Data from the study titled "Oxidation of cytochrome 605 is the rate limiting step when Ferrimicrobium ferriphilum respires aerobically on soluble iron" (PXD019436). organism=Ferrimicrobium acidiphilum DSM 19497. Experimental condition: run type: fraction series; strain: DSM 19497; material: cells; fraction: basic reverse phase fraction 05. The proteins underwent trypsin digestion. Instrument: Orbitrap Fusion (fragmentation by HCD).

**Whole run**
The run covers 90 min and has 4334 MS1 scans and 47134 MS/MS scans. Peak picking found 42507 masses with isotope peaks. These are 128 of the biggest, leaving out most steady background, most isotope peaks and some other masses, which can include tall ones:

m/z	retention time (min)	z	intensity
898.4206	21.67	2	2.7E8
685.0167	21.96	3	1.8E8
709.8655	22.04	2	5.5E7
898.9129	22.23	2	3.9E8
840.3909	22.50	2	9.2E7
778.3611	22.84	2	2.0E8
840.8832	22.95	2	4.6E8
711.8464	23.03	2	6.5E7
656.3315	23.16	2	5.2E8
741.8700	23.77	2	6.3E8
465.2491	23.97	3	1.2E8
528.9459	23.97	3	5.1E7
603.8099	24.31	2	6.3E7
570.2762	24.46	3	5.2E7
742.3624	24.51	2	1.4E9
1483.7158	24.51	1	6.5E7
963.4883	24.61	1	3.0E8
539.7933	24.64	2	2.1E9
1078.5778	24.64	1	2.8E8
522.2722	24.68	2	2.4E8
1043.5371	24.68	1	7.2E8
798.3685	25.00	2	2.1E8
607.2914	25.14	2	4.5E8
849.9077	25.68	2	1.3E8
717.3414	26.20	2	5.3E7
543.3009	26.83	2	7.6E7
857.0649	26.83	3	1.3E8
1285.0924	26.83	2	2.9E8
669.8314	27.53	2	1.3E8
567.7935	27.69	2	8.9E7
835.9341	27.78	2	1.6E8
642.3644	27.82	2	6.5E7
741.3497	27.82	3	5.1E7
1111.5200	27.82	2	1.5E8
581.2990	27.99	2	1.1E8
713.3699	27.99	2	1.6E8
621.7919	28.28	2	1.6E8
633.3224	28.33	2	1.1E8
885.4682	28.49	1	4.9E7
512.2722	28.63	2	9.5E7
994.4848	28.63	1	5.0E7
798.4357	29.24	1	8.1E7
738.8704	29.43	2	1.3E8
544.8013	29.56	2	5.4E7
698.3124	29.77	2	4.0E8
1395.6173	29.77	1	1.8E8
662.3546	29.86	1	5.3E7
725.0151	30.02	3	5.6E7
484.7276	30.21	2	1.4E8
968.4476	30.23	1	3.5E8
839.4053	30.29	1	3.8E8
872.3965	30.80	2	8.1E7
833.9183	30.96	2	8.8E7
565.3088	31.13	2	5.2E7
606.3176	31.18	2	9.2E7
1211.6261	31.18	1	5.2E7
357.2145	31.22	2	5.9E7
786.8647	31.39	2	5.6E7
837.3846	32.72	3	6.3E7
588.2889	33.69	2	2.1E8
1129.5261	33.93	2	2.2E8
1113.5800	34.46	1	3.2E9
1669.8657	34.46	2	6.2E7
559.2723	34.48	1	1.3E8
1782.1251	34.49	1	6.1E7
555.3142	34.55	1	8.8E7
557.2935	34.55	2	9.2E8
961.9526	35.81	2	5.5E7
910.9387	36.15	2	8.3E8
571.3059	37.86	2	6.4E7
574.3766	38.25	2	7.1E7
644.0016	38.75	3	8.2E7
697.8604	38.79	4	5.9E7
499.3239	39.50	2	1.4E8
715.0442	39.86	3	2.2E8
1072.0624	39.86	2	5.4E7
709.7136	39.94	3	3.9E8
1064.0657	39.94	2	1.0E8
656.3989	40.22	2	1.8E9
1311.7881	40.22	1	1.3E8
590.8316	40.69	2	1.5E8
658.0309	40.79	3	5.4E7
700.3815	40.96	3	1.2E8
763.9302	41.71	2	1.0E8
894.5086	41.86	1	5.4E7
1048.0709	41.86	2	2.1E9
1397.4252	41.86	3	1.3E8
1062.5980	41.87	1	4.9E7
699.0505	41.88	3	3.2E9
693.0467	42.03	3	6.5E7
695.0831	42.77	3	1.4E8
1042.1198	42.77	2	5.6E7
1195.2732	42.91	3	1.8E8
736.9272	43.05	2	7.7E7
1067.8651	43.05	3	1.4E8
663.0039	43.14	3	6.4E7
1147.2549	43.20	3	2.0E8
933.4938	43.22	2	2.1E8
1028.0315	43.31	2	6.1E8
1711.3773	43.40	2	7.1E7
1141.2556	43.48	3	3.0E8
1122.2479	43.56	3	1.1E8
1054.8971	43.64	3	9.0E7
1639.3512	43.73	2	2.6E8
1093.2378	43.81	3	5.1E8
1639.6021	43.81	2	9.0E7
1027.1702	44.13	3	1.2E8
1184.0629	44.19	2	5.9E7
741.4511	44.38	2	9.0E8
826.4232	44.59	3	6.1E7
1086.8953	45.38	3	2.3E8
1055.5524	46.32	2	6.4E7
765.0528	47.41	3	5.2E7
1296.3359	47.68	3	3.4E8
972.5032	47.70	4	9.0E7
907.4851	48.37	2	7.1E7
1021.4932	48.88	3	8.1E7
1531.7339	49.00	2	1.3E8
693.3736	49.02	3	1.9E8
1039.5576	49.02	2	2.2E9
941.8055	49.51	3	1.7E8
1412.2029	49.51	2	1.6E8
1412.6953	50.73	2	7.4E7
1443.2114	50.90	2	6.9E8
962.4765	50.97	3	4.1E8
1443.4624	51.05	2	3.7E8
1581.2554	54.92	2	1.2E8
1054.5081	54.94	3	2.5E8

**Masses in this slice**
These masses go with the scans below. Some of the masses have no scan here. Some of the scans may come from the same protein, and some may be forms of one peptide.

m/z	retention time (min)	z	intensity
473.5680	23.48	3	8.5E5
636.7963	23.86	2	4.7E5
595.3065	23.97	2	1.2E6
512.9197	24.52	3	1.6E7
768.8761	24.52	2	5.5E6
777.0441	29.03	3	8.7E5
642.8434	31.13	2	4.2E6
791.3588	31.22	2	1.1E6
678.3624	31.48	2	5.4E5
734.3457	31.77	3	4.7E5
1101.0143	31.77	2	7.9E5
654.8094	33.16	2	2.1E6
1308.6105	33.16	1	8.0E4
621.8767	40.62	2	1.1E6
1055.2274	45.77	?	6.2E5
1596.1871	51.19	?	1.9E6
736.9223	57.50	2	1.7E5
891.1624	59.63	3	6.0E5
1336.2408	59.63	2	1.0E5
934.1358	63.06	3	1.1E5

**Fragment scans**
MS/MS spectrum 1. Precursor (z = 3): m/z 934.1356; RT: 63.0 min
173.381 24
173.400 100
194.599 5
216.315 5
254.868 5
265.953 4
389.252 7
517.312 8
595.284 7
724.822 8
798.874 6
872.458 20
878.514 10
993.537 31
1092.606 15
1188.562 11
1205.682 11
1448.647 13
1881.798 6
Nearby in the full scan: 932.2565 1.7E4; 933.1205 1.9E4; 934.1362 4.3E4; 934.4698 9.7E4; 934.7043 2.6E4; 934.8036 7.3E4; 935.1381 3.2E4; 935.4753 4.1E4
Annotated peaks: 389.252 is y3, 517.312 is y4, 878.514 is y7, 993.537 is y8, 1092.606 is y9, 872.458 is b9, 1188.562 is b12, 1448.647 is b14
Best candidate: APGTM(+15.99)VSIVSNDMEFLVDTFLQTIR
Match confidence: 90%
Source protein: NAD-specific glutamate dehydrogenase (gdhB, A0A0D8FYP6)

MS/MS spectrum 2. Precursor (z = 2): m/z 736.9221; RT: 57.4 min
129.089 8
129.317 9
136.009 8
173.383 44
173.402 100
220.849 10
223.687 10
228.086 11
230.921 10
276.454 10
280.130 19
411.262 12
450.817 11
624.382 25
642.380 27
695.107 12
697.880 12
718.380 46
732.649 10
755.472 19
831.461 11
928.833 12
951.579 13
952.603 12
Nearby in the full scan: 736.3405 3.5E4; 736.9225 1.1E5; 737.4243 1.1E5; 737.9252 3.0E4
Annotated peaks: 280.130 is y2, 718.380 is y6, 831.461 is y7, 642.380 is b6, 755.472 is b7, 951.579 is b9, 624.382 is b6-H2O
Best candidate: LSLSQILPVIENF
Match confidence: 90%
Source protein: NAD-specific glutamate dehydrogenase (gdhB, A0A0D8FYP6)

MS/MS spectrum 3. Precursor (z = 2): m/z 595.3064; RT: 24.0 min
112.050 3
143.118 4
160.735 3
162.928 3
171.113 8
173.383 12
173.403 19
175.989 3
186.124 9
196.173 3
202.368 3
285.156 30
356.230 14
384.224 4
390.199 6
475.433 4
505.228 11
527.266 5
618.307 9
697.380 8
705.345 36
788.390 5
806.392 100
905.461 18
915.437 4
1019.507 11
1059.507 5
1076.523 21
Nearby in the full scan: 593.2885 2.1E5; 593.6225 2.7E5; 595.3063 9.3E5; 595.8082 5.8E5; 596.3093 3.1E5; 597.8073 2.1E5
Annotated peaks: 390.199 is y3, 505.228 is y4, 618.307 is y5, 705.345 is y6, 806.392 is y7, 905.461 is y8, 1019.507 is y9, 1076.523 is y10, 171.113 is b2, 285.156 is b3, 384.224 is b4, 788.390 is y7-H2O, 1059.507 is y10-NH3, 143.118 is a2, 356.230 is a4
Best candidate: LGNVTSLDQDK
Match confidence: 99%
Source protein: NAD-specific glutamate dehydrogenase (gdhB, A0A0D8FYP6)

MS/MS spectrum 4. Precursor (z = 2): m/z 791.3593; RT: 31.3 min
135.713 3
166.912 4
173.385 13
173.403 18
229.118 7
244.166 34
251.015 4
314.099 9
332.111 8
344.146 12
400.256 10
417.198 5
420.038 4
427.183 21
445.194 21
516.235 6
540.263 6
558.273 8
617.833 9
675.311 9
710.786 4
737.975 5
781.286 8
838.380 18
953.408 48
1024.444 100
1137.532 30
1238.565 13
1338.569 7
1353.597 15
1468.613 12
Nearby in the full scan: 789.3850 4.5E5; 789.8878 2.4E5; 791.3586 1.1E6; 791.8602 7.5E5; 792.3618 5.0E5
Annotated peaks: 244.166 is y2, 400.256 is y4, 675.311 is y6, 838.380 is y7, 953.408 is y8, 1024.444 is y9, 1137.532 is y10, 1238.565 is y11, 1353.597 is y12, 1468.613 is y13, 229.118 is b2, 344.146 is b3, 445.194 is b4, 558.273 is b5, 1338.569 is b12, 427.183 is b4-H2O, 540.263 is b5-H2O, 417.198 is a4, 314.099 is int. DDT-H2O, 332.111 is int. DDT
Best candidate: IDDTLAN(+0.98)YC(+57.02)DGVPK
Match confidence: 99%
Source protein: NAD-specific glutamate dehydrogenase (gdhB, A0A0D8FYP6)

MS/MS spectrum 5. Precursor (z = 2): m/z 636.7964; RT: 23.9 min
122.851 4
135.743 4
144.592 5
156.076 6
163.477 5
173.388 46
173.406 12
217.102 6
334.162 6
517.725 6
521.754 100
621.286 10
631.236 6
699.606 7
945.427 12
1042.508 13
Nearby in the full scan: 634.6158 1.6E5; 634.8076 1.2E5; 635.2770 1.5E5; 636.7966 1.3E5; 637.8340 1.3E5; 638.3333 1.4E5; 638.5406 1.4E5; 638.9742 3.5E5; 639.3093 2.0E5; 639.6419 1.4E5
Annotated peaks: 156.076 is y1, 945.427 is y9, 1042.508 is y10, 521.754 is y10++
Best candidate: TEPPVSNSAFSH
Match confidence: 75%
Source protein: NAD-specific glutamate dehydrogenase (gdhB, A0A0D8FYP6), if the peptide is right

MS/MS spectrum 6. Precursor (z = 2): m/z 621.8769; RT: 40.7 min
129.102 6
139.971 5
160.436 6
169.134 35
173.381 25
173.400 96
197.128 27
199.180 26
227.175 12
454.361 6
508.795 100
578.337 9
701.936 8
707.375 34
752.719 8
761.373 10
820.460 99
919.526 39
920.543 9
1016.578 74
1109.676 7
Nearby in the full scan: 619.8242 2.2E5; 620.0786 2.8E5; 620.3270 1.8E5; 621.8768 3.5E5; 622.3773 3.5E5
Annotated peaks: 578.337 is y5, 707.375 is y6, 820.460 is y7, 919.526 is y8, 1016.578 is y9, 508.795 is y9++, 227.175 is b2, 129.102 is y1-H2O, 199.180 is a2, 169.134 is int. PV-CO, 197.128 is int. PV
Best candidate: ILPVIENFGLK
Match confidence: 99%
Source protein: NAD-specific glutamate dehydrogenase (gdhB, A0A0D8FYP6)

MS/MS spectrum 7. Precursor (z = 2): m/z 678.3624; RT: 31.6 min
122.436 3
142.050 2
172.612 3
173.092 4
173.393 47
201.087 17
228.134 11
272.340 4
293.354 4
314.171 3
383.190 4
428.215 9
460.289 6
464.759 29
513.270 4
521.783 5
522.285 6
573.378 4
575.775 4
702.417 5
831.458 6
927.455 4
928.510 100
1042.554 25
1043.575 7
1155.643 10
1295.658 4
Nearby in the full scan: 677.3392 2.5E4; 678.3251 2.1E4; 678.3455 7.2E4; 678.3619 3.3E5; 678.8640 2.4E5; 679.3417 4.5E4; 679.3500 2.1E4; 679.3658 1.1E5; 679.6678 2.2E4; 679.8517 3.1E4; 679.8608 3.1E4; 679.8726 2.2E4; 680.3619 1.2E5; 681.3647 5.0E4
Annotated peaks: 460.289 is y4, 573.378 is y5, 702.417 is y6, 831.458 is y7, 928.510 is y8, 464.759 is y8++, 1042.554 is y9, 521.783 is y9++, 1155.643 is y10, 201.087 is b2, 314.171 is b3, 428.215 is b4, 513.270 is y9-NH3++, 173.092 is a2, 228.134 is int. LN, 522.285 is y9++ isotope
Best candidate: AELNPEEISVVR
Match confidence: 99%
Source protein: NAD-specific glutamate dehydrogenase (gdhB, A0A0D8FYP6)

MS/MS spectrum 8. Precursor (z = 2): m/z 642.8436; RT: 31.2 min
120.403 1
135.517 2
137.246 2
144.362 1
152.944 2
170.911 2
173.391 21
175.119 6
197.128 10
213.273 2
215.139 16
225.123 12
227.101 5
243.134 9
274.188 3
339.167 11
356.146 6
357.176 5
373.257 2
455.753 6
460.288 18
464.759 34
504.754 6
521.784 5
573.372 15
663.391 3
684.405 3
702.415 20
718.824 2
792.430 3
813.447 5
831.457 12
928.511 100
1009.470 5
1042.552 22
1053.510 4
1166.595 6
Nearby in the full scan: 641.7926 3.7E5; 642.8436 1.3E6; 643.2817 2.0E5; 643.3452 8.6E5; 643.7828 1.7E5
Against scan 7, this peptide measures about 71.04 Da lighter. Shared peaks include that scan's y4, y5, y6, y7, y8, y8++, y9 and y9++. Shifted by that mass: scan 7's b3 to 243.134 (b2 here), b4 to 357.176 (b3 here).
Annotated peaks: 175.119 is y1, 274.188 is y2, 373.257 is y3, 460.288 is y4, 573.372 is y5, 702.415 is y6, 831.457 is y7, 928.511 is y8, 464.759 is y8++, 1042.552 is y9, 521.784 is y9++, 243.134 is b2, 357.176 is b3, 684.405 is y6-H2O, 813.447 is y7-H2O, 455.753 is y8-H2O++, 225.123 is b2-H2O, 339.167 is b3-H2O, 215.139 is a2, 227.101 is int. PE, 356.146 is int. PEE
Best candidate: ELNPEEISVVR
Match confidence: 99%
Source protein: NAD-specific glutamate dehydrogenase (gdhB, A0A0D8FYP6)

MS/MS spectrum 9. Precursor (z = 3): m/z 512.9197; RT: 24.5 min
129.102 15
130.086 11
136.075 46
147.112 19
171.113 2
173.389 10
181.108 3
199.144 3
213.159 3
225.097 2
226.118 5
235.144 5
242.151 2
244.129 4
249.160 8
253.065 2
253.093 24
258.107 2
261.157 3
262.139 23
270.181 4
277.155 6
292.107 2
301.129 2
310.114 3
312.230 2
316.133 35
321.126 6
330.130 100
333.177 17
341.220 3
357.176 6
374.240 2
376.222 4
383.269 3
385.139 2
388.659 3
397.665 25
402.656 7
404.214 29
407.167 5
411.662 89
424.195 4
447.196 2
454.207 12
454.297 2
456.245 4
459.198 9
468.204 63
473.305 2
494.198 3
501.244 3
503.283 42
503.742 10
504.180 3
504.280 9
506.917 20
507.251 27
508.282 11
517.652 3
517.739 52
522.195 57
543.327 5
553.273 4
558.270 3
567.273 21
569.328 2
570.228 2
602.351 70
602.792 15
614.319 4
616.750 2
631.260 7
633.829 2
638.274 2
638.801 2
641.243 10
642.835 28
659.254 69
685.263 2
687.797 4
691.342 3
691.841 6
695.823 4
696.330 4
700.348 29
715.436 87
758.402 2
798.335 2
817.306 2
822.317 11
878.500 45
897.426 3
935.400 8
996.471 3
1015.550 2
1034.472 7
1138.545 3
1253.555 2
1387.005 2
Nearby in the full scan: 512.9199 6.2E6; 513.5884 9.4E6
Annotated peaks: 147.112 is y1, 262.139 is y2, 333.177 is y3, 404.214 is y4, 503.283 is y5, 602.351 is y6, 715.436 is y7, 878.500 is y8, 1015.550 is y9, 508.282 is y9++, 614.319 is y11++, 642.835 is y12++, 700.348 is y13++, 253.093 is b2, 310.114 is b3, 407.167 is b4, 522.195 is b5, 659.254 is b6, 330.130 is b6++, 822.317 is b7, 411.662 is b7++, 935.400 is b8, 468.204 is b8++, 1034.472 is b9, 517.739 is b9++, 567.273 is b10++, 602.792 is b11++, 695.823 is b13++, 129.102 is y1-H2O, 130.086 is y1-NH3, 244.129 is y2-H2O, 633.829 is y12-H2O++, 691.342 is y13-H2O++, 292.107 is b3-H2O, 504.180 is b5-H2O, 641.243 is b6-H2O, 321.126 is b6-H2O++, 402.656 is b7-H2O++, 459.198 is b8-H2O++, 558.270 is b10-H2O++, 225.097 is a2, 494.198 is a5, 631.260 is a6, 506.917 is parent-H2O+++, 171.113 is int. VA, 199.144 is int. VV, 213.159 is int. LV, 242.151 is int. VAA, 249.160 is int. YL-CO, 258.107 is int. AAD, 270.181 is int. VVA, 277.155 is int. YL, 301.129 is int. HY, 312.230 is int. LVV, 341.220 is int. VVAA, 357.176 is int. VAAD, 376.222 is int. YLV, 385.139 is int. DGPD, 136.075 is immonium Y, 507.251 is parent-H2O+++ isotope, 696.330 is b13++ isotope
Best candidate: HDGPDHYLVVAADK
Match confidence: 99%
Source protein: NAD-specific glutamate dehydrogenase (gdhB, A0A0D8FYP6)

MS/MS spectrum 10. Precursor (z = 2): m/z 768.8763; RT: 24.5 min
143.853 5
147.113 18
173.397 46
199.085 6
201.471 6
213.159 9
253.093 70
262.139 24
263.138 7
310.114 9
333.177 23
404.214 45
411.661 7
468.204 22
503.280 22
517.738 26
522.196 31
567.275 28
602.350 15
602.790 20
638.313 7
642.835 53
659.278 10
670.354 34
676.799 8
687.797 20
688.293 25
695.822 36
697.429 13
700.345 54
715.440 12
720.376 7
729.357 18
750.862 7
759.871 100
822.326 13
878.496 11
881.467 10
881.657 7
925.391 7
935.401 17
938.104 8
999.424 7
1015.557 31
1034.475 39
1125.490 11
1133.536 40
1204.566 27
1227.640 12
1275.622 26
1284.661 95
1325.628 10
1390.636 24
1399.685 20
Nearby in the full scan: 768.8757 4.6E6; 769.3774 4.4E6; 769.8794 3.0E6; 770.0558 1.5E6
The same neutral mass as scan 9, at another charge and at about the same time. The peaks in common include scan 9's y4, y5, y6, y7, y8, y9, y12++ and y13++.
Annotated peaks: 147.113 is y1, 262.139 is y2, 333.177 is y3, 404.214 is y4, 503.280 is y5, 602.350 is y6, 715.440 is y7, 878.496 is y8, 1015.557 is y9, 1227.640 is y11, 1284.661 is y12, 642.835 is y12++, 1399.685 is y13, 700.345 is y13++, 253.093 is b2, 310.114 is b3, 522.196 is b5, 822.326 is b7, 411.661 is b7++, 935.401 is b8, 468.204 is b8++, 1034.475 is b9, 517.738 is b9++, 1133.536 is b10, 567.275 is b10++, 1204.566 is b11, 602.790 is b11++, 1275.622 is b12, 638.313 is b12++, 1390.636 is b13, 695.822 is b13++, 697.429 is y7-H2O, 759.871 is parent-H2O++, 213.159 is int. LV
Best candidate: HDGPDHYLVVAADK
Match confidence: 99%
Source protein: NAD-specific glutamate dehydrogenase (gdhB, A0A0D8FYP6)

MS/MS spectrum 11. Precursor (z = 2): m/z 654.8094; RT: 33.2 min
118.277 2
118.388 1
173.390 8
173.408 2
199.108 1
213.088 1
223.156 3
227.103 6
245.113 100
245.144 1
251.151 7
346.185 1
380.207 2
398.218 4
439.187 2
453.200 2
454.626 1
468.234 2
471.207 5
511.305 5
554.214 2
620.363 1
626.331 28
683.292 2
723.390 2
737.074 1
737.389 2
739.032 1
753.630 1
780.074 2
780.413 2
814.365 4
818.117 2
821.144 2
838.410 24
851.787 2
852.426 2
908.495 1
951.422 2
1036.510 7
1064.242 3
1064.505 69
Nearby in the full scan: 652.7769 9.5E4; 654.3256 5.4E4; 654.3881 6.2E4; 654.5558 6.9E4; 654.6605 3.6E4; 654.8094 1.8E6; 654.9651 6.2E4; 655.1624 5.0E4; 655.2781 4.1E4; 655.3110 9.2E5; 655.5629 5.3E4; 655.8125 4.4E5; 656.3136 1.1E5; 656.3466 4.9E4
Annotated peaks: 245.113 is y2, 471.207 is y4, 683.292 is y6, 251.151 is b2, 398.218 is b3, 511.305 is b4, 626.331 is b5, 723.390 is b6, 838.410 is b7, 468.234 is b8++, 1064.505 is b9, 227.103 is y2-H2O, 453.200 is y4-H2O, 380.207 is b3-H2O, 223.156 is a2, 1036.510 is a9, 213.088 is int. DP
Best candidate: HIFLDPDPEPE
Match confidence: 99%
Source protein: NAD-specific glutamate dehydrogenase (gdhB, A0A0D8FYP6)

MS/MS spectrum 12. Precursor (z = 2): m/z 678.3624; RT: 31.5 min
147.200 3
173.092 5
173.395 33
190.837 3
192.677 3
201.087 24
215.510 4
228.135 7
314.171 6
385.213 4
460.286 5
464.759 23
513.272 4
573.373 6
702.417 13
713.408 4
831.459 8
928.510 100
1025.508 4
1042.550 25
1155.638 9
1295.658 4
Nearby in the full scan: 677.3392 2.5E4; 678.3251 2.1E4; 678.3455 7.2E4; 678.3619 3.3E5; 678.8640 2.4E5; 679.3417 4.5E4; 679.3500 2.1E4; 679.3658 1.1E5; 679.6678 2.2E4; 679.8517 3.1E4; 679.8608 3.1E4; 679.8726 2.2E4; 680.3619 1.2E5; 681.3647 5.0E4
The same precursor as scan 7 and at about the same time. Recurring here: scan 7's y4, y5, y6, y7, y8, y8++, y9 and y10.
Annotated peaks: 460.286 is y4, 573.373 is y5, 702.417 is y6, 831.459 is y7, 928.510 is y8, 464.759 is y8++, 1042.550 is y9, 1155.638 is y10, 201.087 is b2, 314.171 is b3, 513.272 is y9-NH3++, 173.092 is a2, 228.135 is int. LN
Best candidate: AELNPEEISVVR
Match confidence: 99%
Source protein: NAD-specific glutamate dehydrogenase (gdhB, A0A0D8FYP6)

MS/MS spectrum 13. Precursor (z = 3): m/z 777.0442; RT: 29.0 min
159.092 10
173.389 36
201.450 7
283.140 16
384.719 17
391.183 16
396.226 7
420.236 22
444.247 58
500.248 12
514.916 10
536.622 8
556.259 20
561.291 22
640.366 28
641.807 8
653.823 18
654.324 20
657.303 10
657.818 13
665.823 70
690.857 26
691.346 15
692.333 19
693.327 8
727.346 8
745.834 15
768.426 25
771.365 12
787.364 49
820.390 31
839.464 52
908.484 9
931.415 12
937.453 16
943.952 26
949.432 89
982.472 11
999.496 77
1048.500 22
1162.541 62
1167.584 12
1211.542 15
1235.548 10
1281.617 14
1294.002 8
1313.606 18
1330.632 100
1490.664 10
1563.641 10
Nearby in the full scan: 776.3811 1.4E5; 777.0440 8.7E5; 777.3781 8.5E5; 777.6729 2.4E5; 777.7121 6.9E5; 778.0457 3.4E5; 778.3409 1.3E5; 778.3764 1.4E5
Annotated peaks: 391.183 is y3, 561.291 is y5, 692.333 is y6, 820.390 is y7, 949.432 is y8, 1048.500 is y9, 1162.541 is y10, 1330.632 is y12, 665.823 is y12++, 1490.664 is y13, 745.834 is y13++, 444.247 is b4, 640.366 is b6, 768.426 is b7, 384.719 is b7++, 839.464 is b8, 420.236 is b8++, 999.496 is b9, 500.248 is b9++, 1167.584 is b11, 1281.617 is b12, 690.857 is b13++, 931.415 is y8-H2O, 1313.606 is y12-NH3, 657.303 is y12-NH3++, 982.472 is b9-NH3, 771.365 is parent-NH3+++, 283.140 is int. PAN, 396.226 is int. PVQA, 556.259 is int. PVQAC(+57.02)
Best candidate: KSEVPVQAC(+57.02)PANVEQMGLDEK
Match confidence: 99%
Source protein: DsrE/DsrF-like family protein (FEAC_21730, A0A0D8FUZ8)

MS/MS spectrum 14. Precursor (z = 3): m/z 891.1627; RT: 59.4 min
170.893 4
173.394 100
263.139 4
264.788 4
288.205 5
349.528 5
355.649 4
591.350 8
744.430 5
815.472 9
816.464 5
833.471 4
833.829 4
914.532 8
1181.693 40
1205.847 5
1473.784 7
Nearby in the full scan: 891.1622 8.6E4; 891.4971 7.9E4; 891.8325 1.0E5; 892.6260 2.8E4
Annotated peaks: 288.205 is y2, 744.430 is y6, 815.472 is y7, 914.532 is y8, 1181.693 is y11, 591.350 is y11++, 263.139 is b2, 833.471 is b8
Best candidate: VYLFGPGVALGESSIPAVVAVLEDLR
Match confidence: 90%
Source protein: DsrE/DsrF-like family protein (FEAC_21730, A0A0D8FUZ8)

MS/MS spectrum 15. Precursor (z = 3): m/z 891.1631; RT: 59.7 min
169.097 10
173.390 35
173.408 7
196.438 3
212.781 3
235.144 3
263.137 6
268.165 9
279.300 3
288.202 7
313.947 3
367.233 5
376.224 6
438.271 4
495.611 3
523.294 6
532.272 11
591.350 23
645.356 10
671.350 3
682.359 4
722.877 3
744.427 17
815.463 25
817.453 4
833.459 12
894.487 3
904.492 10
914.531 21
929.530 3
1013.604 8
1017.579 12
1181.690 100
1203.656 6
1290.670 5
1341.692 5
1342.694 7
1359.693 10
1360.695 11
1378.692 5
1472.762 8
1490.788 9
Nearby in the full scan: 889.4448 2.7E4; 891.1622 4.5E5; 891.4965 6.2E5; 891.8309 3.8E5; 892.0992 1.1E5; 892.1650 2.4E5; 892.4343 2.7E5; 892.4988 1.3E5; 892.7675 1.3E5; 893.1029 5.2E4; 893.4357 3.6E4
The same precursor as scan 14 and at about the same time. The peaks in common include that scan's b2, b8, y2, y6, y7, y8, y11 and y11++.
Annotated peaks: 288.202 is y2, 532.272 is y4, 645.356 is y5, 744.427 is y6, 815.463 is y7, 914.531 is y8, 1013.604 is y9, 1181.690 is y11, 591.350 is y11++, 263.137 is b2, 376.224 is b3, 523.294 is b4, 833.459 is b8, 904.492 is b9, 1017.579 is b10, 1203.656 is b12, 1290.670 is b13, 1490.788 is b15, 1359.693 is b14-H2O, 1472.762 is b15-H2O, 235.144 is a2, 169.097 is int. PA, 268.165 is int. PAV, 367.233 is int. PAVV, 438.271 is int. PGVAL, 1360.695 is b14-H2O isotope
Best candidate: VYLFGPGVALGESSIPAVVAVLEDLR
Match confidence: 99%
Source protein: DsrE/DsrF-like family protein (FEAC_21730, A0A0D8FUZ8)

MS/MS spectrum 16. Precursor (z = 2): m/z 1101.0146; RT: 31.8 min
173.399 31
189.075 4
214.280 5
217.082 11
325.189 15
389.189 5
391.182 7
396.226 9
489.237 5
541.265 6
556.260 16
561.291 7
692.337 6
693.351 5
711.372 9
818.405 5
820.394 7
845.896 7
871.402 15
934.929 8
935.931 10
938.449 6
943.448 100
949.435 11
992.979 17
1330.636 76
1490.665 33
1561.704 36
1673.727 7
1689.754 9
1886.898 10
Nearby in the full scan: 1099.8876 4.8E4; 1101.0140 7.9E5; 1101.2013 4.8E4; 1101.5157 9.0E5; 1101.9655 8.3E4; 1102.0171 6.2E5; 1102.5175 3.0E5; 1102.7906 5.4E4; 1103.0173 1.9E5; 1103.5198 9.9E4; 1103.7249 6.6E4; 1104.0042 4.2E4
Compared with scan 13, this peptide measures about 128.10 Da lighter. The peaks in common include scan 13's y3, y5, y6, y7, y8, y12 and y13. Shifted by that mass: scan 13's b8 to 711.372 (b7 here), b9 to 871.402 (b8 here).
Annotated peaks: 391.182 is y3, 561.291 is y5, 692.337 is y6, 820.394 is y7, 949.435 is y8, 1330.636 is y12, 1490.665 is y13, 1561.704 is y14, 1689.754 is y15, 943.448 is y17++, 992.979 is y18++, 217.082 is b2, 711.372 is b7, 871.402 is b8, 934.929 is y17-NH3++, 693.351 is b7-H2O, 325.189 is int. PVQ, 396.226 is int. PVQA, 556.260 is int. PVQAC(+57.02)
Best candidate: SEVPVQAC(+57.02)PANVEQMGLDEK
Match confidence: 99%
Source protein: DsrE/DsrF-like family protein (FEAC_21730, A0A0D8FUZ8)

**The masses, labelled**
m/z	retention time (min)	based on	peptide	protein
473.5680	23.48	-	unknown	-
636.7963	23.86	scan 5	TEPPVSNSAFSH (uncertain)	gdhB, if the peptide is right
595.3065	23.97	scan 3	LGNVTSLDQDK	gdhB
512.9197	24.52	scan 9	HDGPDHYLVVAADK	gdhB
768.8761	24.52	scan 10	HDGPDHYLVVAADK	gdhB
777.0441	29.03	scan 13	KSEVPVQAC(+57.02)PANVEQMGLDEK	DsrE/DsrF-like family protein (A0A0D8FUZ8)
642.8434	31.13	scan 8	ELNPEEISVVR	gdhB
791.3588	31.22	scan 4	IDDTLAN(+0.98)YC(+57.02)DGVPK	gdhB
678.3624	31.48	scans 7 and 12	AELNPEEISVVR	gdhB
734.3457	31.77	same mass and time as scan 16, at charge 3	SEVPVQAC(+57.02)PANVEQMGLDEK	DsrE/DsrF-like family protein (A0A0D8FUZ8)
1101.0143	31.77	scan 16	SEVPVQAC(+57.02)PANVEQMGLDEK	DsrE/DsrF-like family protein (A0A0D8FUZ8)
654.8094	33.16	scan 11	HIFLDPDPEPE	gdhB
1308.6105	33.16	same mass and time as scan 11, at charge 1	HIFLDPDPEPE	gdhB
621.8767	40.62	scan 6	ILPVIENFGLK	gdhB
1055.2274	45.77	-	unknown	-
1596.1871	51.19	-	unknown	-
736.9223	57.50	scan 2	LSLSQILPVIENF	gdhB
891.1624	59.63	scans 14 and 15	VYLFGPGVALGESSIPAVVAVLEDLR	DsrE/DsrF-like family protein (A0A0D8FUZ8)
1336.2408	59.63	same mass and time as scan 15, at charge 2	VYLFGPGVALGESSIPAVVAVLEDLR	DsrE/DsrF-like family protein (A0A0D8FUZ8)
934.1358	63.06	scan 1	APGTM(+15.99)VSIVSNDMEFLVDTFLQTIR	gdhB

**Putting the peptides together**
- Scans 1, 2, 3, 4, 6, 7, 8, 9, 10, 11 and 12: 9 peptides of NAD-specific glutamate dehydrogenase (gdhB, A0A0D8FYP6). These scans cover residues 113-137, 420-433, 557-572, 639-650, 714-724, 875-888 and 985-995 of its 1555 residues. Scan 5 may belong here too.
- Scans 13, 14, 15 and 16: 3 peptides of DsrE/DsrF-like family protein (FEAC_21730, A0A0D8FUZ8). These scans cover residues 38-84 of its 113 residues.